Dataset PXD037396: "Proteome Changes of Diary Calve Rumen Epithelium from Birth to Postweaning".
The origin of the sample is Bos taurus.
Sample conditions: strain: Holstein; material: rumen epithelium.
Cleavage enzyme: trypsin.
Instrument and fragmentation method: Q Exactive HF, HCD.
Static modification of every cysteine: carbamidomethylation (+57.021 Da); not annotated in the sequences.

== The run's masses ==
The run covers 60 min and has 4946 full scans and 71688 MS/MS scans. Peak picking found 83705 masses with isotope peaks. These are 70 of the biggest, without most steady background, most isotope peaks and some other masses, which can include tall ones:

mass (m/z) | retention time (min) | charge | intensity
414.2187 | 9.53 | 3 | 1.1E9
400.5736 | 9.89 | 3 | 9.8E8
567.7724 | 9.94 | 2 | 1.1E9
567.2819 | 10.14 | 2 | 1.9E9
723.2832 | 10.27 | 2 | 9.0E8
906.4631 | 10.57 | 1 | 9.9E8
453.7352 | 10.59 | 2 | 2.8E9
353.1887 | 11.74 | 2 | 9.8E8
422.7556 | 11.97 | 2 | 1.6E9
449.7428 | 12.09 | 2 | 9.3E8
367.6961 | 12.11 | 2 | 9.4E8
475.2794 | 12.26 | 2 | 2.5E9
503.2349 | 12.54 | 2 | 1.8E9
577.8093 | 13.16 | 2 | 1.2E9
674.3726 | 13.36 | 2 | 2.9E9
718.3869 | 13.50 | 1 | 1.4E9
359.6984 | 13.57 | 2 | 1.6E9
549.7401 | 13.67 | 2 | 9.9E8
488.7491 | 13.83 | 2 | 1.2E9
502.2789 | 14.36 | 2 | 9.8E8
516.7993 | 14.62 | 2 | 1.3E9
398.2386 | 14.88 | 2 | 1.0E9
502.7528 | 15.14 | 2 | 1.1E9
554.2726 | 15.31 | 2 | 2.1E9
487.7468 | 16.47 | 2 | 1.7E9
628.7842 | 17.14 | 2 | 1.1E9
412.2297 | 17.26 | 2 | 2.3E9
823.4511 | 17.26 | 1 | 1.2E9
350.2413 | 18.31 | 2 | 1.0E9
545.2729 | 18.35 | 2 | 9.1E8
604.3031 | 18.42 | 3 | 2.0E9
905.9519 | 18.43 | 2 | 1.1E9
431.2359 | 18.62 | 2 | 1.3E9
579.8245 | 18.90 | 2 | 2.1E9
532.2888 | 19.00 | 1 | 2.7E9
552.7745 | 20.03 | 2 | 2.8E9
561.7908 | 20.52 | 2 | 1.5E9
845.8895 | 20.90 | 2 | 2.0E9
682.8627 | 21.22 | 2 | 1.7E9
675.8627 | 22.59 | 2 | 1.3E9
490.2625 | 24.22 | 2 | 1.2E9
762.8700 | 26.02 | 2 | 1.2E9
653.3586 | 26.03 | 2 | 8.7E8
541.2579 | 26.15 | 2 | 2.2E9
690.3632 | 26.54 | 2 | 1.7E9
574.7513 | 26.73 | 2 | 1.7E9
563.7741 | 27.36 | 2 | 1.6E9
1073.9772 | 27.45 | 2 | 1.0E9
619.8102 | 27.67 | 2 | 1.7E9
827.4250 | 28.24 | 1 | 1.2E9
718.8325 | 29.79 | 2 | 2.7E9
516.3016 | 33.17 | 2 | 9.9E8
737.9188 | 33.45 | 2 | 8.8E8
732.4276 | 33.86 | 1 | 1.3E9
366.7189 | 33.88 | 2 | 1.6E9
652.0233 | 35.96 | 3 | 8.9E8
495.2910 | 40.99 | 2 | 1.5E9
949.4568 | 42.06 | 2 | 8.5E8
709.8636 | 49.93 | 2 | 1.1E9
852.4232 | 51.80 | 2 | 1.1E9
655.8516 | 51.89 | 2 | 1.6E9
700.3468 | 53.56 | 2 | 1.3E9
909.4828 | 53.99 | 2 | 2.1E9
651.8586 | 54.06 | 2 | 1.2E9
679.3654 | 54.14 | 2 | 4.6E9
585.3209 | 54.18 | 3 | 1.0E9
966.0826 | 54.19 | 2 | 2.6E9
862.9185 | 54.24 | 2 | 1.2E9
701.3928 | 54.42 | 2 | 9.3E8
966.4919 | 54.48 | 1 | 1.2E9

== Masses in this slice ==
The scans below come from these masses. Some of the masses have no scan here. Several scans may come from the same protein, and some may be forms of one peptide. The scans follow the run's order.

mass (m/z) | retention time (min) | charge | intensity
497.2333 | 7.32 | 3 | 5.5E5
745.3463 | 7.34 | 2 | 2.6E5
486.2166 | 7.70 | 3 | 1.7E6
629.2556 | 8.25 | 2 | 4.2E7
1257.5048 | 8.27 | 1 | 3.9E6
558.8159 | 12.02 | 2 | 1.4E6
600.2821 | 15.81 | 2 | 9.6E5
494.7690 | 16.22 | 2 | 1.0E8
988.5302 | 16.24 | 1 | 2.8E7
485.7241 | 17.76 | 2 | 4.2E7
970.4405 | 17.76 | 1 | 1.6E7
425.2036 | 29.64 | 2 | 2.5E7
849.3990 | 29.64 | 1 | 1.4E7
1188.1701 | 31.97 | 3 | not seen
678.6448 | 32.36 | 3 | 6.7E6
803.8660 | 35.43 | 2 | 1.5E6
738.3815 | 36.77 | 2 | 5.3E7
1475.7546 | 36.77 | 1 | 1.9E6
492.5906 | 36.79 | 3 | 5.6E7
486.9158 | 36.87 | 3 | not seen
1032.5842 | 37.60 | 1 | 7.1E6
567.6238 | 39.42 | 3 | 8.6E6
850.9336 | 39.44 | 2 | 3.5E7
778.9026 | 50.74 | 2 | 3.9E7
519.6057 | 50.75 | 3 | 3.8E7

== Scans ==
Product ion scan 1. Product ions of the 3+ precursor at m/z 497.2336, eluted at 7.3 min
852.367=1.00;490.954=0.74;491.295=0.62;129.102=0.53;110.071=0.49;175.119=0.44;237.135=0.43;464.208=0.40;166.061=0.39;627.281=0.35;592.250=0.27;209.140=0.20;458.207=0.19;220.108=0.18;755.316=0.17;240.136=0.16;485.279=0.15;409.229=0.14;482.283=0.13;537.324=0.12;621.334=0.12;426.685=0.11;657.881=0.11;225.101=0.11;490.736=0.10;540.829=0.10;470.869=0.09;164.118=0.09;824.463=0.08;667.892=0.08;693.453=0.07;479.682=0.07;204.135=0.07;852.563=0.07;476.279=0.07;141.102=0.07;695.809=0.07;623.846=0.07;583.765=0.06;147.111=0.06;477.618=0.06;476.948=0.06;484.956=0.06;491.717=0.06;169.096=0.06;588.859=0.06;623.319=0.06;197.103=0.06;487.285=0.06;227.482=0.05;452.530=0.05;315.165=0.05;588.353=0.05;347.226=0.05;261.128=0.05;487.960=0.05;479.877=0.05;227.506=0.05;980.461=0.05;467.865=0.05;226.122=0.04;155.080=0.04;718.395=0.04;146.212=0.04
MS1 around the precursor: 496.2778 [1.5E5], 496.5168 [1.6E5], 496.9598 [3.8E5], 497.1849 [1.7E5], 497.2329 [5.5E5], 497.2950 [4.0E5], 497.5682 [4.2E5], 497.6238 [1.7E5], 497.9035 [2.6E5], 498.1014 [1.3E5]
Ion assignments:
mz,ion
175.119,y1 +R
592.250,y4 +QCE
755.316,y5 +Y
852.367,y6 +P
426.685,y6^2
980.461,y7 +K
490.736,y7^2
583.765,y9^2 +GE
627.281,y10^2 +S
695.809,y11^2 +H
464.208,y11^3
237.135,b2 +VH
209.140,a2
315.165,GEK internal
110.071,imm H
Sequence: VHSGEKPYQCER (confidence 99%)

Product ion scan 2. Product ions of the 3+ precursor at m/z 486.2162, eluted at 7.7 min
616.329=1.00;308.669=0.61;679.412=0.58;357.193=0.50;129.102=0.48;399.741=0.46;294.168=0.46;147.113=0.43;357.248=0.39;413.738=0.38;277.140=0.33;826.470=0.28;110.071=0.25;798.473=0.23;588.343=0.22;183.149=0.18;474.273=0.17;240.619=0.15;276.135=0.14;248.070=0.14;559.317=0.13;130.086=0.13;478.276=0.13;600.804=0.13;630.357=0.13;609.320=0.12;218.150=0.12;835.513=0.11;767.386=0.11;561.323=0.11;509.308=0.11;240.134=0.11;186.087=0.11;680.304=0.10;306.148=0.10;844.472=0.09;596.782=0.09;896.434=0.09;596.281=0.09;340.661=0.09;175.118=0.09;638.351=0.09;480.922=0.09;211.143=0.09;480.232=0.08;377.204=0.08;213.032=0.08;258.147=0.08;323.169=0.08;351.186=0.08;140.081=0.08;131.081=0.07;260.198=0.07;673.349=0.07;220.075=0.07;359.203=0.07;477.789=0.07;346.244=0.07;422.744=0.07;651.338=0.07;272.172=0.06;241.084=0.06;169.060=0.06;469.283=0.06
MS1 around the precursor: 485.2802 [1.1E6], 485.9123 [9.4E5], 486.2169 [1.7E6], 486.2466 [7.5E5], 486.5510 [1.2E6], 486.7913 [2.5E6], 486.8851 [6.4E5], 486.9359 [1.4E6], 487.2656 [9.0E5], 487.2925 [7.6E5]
Ion assignments:
mz,ion
147.113,y1 +K
218.150,y2 +A
346.244,y3 +K
509.308,y4 +Y
638.351,y5 +E
767.386,y6 +E
896.434,y7 +E
248.070,b2 +SC
129.102,y1-18
130.086,y1-17
596.281,y10-18^2
596.782,y10-17^2
220.075,a2
Sequence: SCQGQEEEYKAK (confidence 90%)
Likely also present: GRHEAESQALTEK [z=3] - b3 351.186, y3 377.204, b4 480.232, y5 561.323

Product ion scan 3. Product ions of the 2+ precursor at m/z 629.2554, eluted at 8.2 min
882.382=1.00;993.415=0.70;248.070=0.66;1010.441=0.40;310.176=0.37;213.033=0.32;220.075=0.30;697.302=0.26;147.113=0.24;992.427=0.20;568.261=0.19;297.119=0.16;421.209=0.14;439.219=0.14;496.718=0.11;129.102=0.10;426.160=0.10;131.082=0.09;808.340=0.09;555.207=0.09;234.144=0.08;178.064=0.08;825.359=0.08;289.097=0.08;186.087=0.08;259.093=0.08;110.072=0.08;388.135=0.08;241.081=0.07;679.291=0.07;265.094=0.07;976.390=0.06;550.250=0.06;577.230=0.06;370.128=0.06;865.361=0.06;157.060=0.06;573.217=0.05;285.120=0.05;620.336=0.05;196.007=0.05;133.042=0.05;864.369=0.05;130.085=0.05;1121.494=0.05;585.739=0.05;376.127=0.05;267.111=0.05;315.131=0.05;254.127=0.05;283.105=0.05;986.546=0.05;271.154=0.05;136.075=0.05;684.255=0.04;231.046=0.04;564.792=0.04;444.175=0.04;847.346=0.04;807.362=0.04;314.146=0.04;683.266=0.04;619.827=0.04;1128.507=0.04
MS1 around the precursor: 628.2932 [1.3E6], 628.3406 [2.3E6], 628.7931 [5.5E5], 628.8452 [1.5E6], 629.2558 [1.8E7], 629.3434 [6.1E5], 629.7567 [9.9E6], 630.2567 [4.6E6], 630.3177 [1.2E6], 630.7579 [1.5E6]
Compared with scan 2, this peptide measures about 199.13 Da lighter. Recurring here: that scan's b2 and y1. Shifted by that mass: that scan's y4 to 310.176 (y2 here), y5 to 439.219 (y3 here), y6 to 568.261 (y4 here), y7 to 697.302 (y5 here).
Ion assignments:
mz,ion
147.113,y1 +K
310.176,y2 +Y
439.219,y3 +E
568.261,y4 +E
697.302,y5 +E
825.359,y6 +Q
882.382,y7 +G
1010.441,y8 +Q
585.739,y9^2 +C
248.070,b2 +SC
376.127,b3 +Q
129.102,y1-18
130.085,y1-17
421.209,y3-18
550.250,y4-18
679.291,y5-18
808.340,y6-17
864.369,y7-18
865.361,y7-17
992.427,y8-18
993.415,y8-17
496.718,y8-18^2
577.230,y9-17^2
220.075,a2
186.087,QG internal
241.081,EE-18 internal
259.093,EE internal
289.097,CQ internal
297.119,GQE-18 internal
314.146,QGQ internal
315.131,GQE internal
388.135,EEE internal
444.175,GQEE internal
133.042,imm C(cam)
136.075,imm Y
Sequence: SCQGQEEEYK (confidence 99%)

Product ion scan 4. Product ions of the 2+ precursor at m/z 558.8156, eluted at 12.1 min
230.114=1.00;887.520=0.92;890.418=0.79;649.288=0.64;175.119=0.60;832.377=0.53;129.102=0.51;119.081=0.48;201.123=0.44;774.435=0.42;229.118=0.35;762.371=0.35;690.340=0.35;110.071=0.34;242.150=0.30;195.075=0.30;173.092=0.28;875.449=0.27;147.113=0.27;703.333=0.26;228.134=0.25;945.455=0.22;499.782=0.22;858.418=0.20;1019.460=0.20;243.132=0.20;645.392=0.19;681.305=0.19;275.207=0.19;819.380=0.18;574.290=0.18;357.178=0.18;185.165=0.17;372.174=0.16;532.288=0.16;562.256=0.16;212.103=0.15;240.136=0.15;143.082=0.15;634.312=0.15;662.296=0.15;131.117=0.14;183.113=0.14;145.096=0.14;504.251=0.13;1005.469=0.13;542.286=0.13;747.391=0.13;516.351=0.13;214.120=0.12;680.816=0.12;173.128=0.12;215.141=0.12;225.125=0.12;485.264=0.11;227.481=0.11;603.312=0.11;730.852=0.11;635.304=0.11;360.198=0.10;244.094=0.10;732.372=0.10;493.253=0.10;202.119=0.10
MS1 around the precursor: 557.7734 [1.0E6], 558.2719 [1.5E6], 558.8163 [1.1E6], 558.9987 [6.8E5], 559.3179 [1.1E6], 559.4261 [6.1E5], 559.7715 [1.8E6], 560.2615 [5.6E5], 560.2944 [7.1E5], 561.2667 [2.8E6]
Ion assignments:
mz,ion
147.113,y1 +K
275.207,y2 +K
516.351,y4 +LQ
645.392,y5 +E
774.435,y6 +E
887.520,y7 +L
230.114,b2 +TQ
129.102,y1-18
499.782,y8-17^2
212.103,b2-18
202.119,a2
372.174,LEE internal
485.264,LEEL internal
Sequence: TQLEELQKK (confidence 99%)
Likely also present: VEAESGELER [z=2] - y1 175.119, b2 229.118, y5 603.312, y6 690.340, y7 819.380, y8 890.418, y9 1019.460

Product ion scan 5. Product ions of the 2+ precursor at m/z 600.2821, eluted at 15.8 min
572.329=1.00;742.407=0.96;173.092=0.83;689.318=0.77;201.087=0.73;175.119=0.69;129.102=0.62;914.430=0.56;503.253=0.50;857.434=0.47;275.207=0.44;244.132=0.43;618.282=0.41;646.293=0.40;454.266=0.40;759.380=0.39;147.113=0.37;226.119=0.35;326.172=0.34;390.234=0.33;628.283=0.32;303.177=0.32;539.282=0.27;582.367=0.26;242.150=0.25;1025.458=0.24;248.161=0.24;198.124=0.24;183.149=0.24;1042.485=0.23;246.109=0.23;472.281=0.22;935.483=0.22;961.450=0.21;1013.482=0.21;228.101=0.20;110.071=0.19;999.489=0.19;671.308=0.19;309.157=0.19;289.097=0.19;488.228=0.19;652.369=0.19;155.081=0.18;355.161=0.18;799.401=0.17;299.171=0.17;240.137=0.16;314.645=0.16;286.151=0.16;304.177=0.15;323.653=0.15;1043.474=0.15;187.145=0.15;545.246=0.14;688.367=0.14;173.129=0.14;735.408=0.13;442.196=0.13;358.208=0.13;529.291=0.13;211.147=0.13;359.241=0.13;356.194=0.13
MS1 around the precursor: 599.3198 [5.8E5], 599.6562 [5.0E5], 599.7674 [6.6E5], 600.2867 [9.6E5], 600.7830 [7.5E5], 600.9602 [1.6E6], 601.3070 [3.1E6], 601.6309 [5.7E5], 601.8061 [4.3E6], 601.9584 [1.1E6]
Ion assignments:
mz,ion
147.113,y1 +K
248.161,y2 +T
539.282,y4 +YQ
652.369,y5 +L
799.401,y6 +M[Oxidation]
999.489,y8 +AE
201.087,b2 +AE
129.102,y1-18
358.208,y3-18
735.408,y6-64
935.483,y8-64
173.092,a2
244.132,a3
Sequence: AEAEM[Oxidation]LYQTK (confidence 99%)

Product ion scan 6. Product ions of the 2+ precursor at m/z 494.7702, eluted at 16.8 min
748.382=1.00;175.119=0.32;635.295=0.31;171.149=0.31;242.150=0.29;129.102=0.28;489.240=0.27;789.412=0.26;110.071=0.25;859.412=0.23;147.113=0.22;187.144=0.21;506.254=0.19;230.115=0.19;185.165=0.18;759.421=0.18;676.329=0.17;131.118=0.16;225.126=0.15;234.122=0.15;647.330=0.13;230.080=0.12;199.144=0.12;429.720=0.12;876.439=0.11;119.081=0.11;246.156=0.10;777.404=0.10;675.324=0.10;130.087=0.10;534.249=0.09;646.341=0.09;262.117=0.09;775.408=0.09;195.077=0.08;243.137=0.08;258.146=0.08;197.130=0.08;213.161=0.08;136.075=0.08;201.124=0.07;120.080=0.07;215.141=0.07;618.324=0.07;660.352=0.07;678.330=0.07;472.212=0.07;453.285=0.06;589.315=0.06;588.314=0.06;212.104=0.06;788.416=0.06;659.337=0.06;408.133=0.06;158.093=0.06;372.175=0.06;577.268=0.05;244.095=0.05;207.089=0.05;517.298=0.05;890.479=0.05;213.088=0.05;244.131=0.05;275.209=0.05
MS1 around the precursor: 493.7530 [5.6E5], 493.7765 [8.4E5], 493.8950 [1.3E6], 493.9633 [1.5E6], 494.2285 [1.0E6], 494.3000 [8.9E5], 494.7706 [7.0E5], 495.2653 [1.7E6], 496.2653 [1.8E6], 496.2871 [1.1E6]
Compared with scan 4, the neutral mass is about 128.09 Da lighter. The peaks in common include scan 4's b2 and y1. Shifted by that mass: scan 4's y5 to 517.298 (y4 here), y6 to 646.341 (y5 here), y7 to 759.421 (y6 here).
Ion assignments:
mz,ion
147.113,y1 +K
517.298,y4 +ELQ
646.341,y5 +E
759.421,y6 +L
230.115,b2 +TQ
129.102,y1-18
130.087,y1-17
258.146,y2-17
212.104,b2-18
213.088,b2-17
Sequence: TQLEELQK (confidence 90%)

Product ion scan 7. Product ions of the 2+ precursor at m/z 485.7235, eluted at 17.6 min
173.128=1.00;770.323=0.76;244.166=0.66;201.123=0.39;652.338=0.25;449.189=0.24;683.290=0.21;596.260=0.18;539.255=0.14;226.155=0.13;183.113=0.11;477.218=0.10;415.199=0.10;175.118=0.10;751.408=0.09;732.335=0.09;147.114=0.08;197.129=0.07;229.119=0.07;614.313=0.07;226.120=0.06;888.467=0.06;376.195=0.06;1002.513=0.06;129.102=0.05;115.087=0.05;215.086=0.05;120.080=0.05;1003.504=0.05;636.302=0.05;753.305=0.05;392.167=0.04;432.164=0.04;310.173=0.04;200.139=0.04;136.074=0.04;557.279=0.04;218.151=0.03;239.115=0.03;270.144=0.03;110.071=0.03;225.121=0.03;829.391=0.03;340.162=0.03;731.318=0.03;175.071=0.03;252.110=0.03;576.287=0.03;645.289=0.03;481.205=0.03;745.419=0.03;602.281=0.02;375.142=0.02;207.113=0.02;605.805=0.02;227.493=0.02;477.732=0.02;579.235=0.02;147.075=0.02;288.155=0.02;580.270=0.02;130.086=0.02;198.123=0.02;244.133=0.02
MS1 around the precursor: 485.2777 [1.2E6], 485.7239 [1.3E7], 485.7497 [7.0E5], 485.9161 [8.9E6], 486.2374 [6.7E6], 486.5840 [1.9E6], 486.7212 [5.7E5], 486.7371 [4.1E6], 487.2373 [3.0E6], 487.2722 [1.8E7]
Ion assignments:
mz,ion
175.118,y1 +R
392.167,y3 +GC
449.189,y4 +G
596.260,y5 +F
683.290,y6 +S
770.323,y7 +S
201.123,b2 +SL
288.155,b3 +S
636.302,b7
375.142,y3-17
432.164,y4-17
579.235,y5-17
183.113,b2-18
270.144,b3-18
173.128,a2
147.075,SS-28 internal
175.071,SS internal
120.080,imm F
Sequence: SLSSFGGCR (confidence 99%)

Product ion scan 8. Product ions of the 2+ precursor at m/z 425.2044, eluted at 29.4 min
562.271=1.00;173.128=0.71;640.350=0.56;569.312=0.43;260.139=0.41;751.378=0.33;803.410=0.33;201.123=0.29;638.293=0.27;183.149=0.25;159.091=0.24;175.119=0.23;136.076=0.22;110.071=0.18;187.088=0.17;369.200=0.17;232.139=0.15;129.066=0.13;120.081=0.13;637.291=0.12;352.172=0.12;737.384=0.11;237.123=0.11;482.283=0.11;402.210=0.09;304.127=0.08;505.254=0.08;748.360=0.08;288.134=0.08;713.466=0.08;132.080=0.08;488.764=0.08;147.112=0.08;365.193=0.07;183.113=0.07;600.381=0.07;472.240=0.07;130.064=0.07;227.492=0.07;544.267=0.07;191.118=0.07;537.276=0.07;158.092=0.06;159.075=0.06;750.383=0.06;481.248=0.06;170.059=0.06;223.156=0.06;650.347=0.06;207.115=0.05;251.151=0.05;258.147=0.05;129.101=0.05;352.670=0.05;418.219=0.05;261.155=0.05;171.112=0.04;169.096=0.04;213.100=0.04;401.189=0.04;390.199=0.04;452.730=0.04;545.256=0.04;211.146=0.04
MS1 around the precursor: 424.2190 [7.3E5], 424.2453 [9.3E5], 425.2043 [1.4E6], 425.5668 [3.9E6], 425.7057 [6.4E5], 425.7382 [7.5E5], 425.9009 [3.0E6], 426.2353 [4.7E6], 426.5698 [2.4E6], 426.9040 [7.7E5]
Ion assignments:
mz,ion
175.119,y1 +R
232.139,y2 +G
418.219,y3 +W
505.254,y4 +S
562.271,y5 +G
288.134,b2 +TW
158.092,y1-17
401.189,y3-17
544.267,y5-18
260.139,a2
159.091,imm W
Sequence: TWGSWGR (confidence 99%)
Likely also present: LSLGTYASLHGR [z=3] - b2 201.123, y3 369.200, y4 482.283, y5 569.312, y6 640.350, y7 803.410

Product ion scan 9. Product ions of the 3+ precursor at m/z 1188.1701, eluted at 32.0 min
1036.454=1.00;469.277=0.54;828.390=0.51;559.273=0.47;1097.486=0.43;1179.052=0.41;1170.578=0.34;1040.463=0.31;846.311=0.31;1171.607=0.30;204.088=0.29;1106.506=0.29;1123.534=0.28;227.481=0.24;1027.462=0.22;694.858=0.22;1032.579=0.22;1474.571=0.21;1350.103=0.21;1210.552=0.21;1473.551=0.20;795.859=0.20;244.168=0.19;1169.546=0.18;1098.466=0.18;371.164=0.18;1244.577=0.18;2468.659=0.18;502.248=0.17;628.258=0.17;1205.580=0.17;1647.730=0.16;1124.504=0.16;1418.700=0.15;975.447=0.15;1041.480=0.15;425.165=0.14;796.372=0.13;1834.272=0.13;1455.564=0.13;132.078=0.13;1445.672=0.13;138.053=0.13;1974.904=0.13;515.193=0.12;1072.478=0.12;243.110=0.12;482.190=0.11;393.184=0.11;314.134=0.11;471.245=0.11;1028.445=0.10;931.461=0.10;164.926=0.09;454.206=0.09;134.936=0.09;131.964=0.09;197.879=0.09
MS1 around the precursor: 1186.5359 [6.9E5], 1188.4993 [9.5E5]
Ion assignments:
mz,ion
502.248,y4
559.273,y5 +G
1040.463,y10
1097.486,y11 +G
1210.552,y12 +L
515.193,b8
846.311,b11 +MAE
1473.551,b18
1455.564,b18-18
Sequence: GGGGGGGDMAEPSEAGDAPPDDGPP[Oxidation]GELGPDGPDGPEEK isolated at M+2 (confidence 20%); or GGGGGGGDMAEP[Oxidation]SEAGDAPPDDGPPGELGPDGPDGPEEK isolated at M+2 (confidence 15%); or GGGGGGGDMAEPSEAGDAP[Oxidation]PDDGPPGELGPDGPDGPEEK isolated at M+2 (confidence 10%); or GGGGGGGDMAEPSEAGDAPP[Oxidation]DDGPPGELGPDGPDGPEEK isolated at M+2 (confidence 10%); or none of these (confidence 45%)

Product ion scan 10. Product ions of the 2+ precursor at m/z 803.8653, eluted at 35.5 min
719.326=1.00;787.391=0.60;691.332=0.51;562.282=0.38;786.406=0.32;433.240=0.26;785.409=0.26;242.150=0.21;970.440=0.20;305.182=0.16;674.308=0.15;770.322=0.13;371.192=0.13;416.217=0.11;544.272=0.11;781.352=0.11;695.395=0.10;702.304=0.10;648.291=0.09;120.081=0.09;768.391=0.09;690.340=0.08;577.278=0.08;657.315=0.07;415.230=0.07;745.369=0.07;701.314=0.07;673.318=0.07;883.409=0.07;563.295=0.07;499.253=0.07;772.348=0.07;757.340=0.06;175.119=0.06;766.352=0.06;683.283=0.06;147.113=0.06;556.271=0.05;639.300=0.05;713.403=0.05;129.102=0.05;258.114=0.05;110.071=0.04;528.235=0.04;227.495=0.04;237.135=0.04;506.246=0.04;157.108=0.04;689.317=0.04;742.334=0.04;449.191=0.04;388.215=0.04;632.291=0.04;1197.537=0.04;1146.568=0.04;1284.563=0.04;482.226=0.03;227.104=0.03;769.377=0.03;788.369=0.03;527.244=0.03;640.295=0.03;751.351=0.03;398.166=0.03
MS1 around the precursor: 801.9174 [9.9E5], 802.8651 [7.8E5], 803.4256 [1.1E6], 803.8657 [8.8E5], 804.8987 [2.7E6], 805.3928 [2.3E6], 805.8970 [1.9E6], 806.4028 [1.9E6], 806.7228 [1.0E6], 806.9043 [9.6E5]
Ion assignments: no ion series assigned
Sequence: no confident match

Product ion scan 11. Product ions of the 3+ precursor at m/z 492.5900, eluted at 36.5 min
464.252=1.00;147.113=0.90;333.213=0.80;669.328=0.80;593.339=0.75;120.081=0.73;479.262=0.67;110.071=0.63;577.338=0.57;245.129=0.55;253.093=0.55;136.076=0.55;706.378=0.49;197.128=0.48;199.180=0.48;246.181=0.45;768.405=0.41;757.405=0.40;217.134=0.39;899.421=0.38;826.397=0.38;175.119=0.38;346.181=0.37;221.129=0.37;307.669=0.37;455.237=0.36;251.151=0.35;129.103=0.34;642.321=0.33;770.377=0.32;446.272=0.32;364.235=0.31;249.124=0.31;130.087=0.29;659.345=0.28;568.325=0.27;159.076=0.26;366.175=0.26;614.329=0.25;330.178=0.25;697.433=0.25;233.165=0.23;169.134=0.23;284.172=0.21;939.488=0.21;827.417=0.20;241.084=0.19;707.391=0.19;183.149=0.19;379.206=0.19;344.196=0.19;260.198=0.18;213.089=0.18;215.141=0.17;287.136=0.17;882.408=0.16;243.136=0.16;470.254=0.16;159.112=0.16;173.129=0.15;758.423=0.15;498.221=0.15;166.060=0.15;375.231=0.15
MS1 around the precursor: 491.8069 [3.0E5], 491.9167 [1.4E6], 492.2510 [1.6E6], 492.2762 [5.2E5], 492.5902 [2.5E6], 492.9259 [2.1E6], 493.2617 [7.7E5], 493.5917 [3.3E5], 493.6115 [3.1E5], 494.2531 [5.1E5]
Ion assignments:
mz,ion
147.113,y1 +K
246.181,y2 +V
333.213,y3 +S
464.252,y4 +M
577.338,y5 +L
706.378,y6 +E
364.235,b3 +LLH
479.262,b4 +D
642.321,b5 +Y
770.377,b6 +Q
899.421,b7 +E
129.103,y1-18
130.087,y1-17
882.408,b7-17
199.180,a2
614.329,a5
366.175,LHD internal
110.071,imm H
136.076,imm Y
Sequence: LLHDYQELMSVK (confidence 99%)

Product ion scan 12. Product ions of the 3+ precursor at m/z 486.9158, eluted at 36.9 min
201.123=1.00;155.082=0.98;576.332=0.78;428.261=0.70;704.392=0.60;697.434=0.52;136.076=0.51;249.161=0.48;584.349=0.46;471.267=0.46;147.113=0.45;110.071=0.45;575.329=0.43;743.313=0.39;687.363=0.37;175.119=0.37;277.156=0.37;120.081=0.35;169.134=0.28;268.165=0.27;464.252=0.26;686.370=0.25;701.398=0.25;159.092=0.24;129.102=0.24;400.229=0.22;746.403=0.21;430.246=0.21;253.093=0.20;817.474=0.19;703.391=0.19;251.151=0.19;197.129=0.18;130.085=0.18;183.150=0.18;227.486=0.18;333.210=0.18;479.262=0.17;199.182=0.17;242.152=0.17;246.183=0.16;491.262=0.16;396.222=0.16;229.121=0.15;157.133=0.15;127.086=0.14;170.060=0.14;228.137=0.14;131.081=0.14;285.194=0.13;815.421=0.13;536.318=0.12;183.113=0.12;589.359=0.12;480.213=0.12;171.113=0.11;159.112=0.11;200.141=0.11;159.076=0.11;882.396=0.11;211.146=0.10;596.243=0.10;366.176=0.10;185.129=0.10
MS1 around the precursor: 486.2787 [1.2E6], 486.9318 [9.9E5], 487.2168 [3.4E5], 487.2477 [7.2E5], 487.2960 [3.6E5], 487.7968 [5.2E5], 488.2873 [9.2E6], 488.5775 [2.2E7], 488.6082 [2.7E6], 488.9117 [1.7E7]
Against scan 11, this peptide measures about 17.02 Da lighter. Recurring here: scan 11's b4, y1, y2, y3 and y4. Moved by the same mass: scan 11's b7 to 882.396.
Ion assignments:
mz,ion
147.113,y1 +K
246.183,y2 +V
333.210,y3 +S
464.252,y4 +M
479.262,b4
882.396,b7 +YQ[Ammonia-loss]E
129.102,y1-18
130.085,y1-17
199.182,a2
110.071,imm H
136.076,imm Y
Sequence: LLHDYQ[Ammonia-loss]ELMSVK (confidence 70%); or none of these (confidence 30%)

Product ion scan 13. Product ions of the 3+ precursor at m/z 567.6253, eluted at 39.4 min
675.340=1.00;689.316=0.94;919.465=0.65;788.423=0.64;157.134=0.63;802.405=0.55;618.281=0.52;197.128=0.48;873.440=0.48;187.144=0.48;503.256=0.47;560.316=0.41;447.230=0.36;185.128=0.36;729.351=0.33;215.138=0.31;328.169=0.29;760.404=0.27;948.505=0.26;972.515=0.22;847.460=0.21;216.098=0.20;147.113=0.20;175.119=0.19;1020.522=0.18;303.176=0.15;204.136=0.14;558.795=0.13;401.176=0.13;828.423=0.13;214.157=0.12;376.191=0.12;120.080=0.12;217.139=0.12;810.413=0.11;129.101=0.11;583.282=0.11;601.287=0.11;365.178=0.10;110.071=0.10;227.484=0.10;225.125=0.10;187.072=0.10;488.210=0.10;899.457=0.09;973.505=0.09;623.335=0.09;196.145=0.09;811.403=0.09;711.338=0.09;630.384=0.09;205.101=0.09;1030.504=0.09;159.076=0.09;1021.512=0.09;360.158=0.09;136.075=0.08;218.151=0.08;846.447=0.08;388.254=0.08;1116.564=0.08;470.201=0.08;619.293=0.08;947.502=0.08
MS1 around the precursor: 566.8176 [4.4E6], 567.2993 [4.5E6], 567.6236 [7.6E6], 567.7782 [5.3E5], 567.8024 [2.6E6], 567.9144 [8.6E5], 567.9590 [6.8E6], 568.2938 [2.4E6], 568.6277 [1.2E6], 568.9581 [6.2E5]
Ion assignments:
mz,ion
175.119,y1 +R
303.176,y2 +Q
503.256,y4 +AE
618.281,y5 +D
689.316,y6 +A
802.405,y7 +I
873.440,y8 +A
972.515,y9 +V
216.098,b2 +SQ
401.176,b4 +NA
488.210,b5 +S
601.287,b6 +L
729.351,b7 +Q
828.423,b8 +V
899.457,b9 +A
470.201,b5-18
583.282,b6-18
711.338,b7-18
810.413,b8-18
811.403,b8-17
Sequence: SQNASLQVAIADAEQR (confidence 99%)
Likely also present: LTMLDIASNR [z=2] - b2 215.138, y3 376.191, y4 447.230, y5 560.316, y6 675.340, y7 788.423, y8 919.465

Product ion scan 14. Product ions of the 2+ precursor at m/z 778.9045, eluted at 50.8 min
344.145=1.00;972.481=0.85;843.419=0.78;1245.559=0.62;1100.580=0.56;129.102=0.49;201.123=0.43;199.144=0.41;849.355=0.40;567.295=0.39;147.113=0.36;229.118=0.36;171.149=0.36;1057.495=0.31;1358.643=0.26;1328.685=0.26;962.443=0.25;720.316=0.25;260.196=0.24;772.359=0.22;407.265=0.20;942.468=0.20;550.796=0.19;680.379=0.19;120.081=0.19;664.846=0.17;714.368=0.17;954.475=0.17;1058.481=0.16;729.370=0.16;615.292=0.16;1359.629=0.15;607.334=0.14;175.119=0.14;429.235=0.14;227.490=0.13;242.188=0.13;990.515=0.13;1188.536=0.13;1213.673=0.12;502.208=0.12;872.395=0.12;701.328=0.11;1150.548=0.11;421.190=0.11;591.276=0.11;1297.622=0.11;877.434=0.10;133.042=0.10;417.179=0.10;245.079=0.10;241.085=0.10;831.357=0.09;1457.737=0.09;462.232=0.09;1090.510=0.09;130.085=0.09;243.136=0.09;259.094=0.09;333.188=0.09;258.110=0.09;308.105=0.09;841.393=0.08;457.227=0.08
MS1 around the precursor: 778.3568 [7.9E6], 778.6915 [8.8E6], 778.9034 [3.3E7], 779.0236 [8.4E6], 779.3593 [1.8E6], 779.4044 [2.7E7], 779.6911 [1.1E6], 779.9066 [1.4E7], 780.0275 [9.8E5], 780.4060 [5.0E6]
Ion assignments:
mz,ion
147.113,y1 +K
260.196,y2 +L
407.265,y3 +F
567.295,y4 +C
680.379,y5 +I
972.481,y7 +EY
1100.580,y8 +K
550.796,y8^2
1213.673,y9 +L
607.334,y9^2
1328.685,y10 +D
664.846,y10^2
1457.737,y11 +E
729.370,y11^2
229.118,b2 +VE
344.145,b3 +D
457.227,b4 +L
714.368,b6 +KE
877.434,b7 +Y
990.515,b8 +I
1150.548,b9 +C
1297.622,b10 +F
129.102,y1-18
130.085,y1-17
242.188,y2-18
954.475,y7-18
201.123,a2
429.235,a4
245.079,ED internal
308.105,CF internal
421.190,ICF internal
120.081,imm F
133.042,imm C(cam)
Sequence: VEDLKEYICFLK (confidence 99%)
Likely also present: MQQNIQELEEQLEEEESAR [z=3] - y1 175.119, y3 333.188, y4 462.232, b4 502.208, y5 591.276, b5 615.292, y6 720.316, y7 849.355, b7 872.395, y8 962.443

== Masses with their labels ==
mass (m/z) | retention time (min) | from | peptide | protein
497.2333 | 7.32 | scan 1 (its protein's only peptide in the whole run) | VHSGEKPYQCER | Zinc finger protein 740 (A0AAA9SEK0) (rests on one peptide)
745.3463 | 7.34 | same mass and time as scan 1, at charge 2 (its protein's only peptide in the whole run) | VHSGEKPYQCER | Zinc finger protein 740 (A0AAA9SEK0) (rests on one peptide)
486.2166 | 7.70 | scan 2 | SCQGQEEEYKAK | KRT78 (or a close relative)
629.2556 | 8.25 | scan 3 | SCQGQEEEYK | KRT78 (or a close relative)
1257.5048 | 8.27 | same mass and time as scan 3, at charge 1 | SCQGQEEEYK | KRT78 (or a close relative)
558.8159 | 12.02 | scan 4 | TQLEELQKK | KRT78 (or a close relative)
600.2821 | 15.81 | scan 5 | AEAEM[Oxidation]LYQTK | KRT78 (or a close relative)
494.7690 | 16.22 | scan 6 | TQLEELQK | KRT78 (or a close relative)
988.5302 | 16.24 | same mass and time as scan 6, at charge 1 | TQLEELQK | KRT78 (or a close relative)
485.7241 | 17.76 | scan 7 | SLSSFGGCR | KRT78 (or a close relative)
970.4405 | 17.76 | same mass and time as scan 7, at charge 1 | SLSSFGGCR | KRT78 (or a close relative)
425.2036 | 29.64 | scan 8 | TWGSWGR | KRT78 (or a close relative)
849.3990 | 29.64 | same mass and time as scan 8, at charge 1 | TWGSWGR | KRT78 (or a close relative)
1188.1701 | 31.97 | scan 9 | GGGGGGGDMAEPSEAGDAPPDDGPP[Oxidation]GELGPDGPDGPEEK isolated at M+2 (only a guess) | SNRNP70, if the peptide is right
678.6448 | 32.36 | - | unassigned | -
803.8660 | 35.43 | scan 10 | unassigned | -
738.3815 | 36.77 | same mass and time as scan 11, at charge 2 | LLHDYQELMSVK | KRT78 (or a close relative)
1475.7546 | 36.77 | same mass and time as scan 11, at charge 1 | LLHDYQELMSVK | KRT78 (or a close relative)
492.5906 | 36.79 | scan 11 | LLHDYQELMSVK | KRT78 (or a close relative)
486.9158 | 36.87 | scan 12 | LLHDYQ[Ammonia-loss]ELMSVK (uncertain) | KRT78 (or a close relative), if the peptide is right
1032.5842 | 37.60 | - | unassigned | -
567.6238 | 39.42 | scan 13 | SQNASLQVAIADAEQR | KRT78 (or a close relative)
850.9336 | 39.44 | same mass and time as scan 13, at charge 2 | SQNASLQVAIADAEQR | KRT78 (or a close relative)
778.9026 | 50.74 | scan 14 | VEDLKEYICFLK | KRT78 (or a close relative)
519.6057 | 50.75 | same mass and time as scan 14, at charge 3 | VEDLKEYICFLK | KRT78 (or a close relative)

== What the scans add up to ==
- Scans 2, 3, 4, 5, 6, 7, 8, 11, 13 and 14: 10 peptides of Keratin, type II cytoskeletal 78 (KRT78, A6QNX5). These scans cover residues 34-42, 49-55, 165-173, 183-194, 230-241, 292-301, 342-357 and 386-397 of its 528 residues. Scan 12 may belong here too.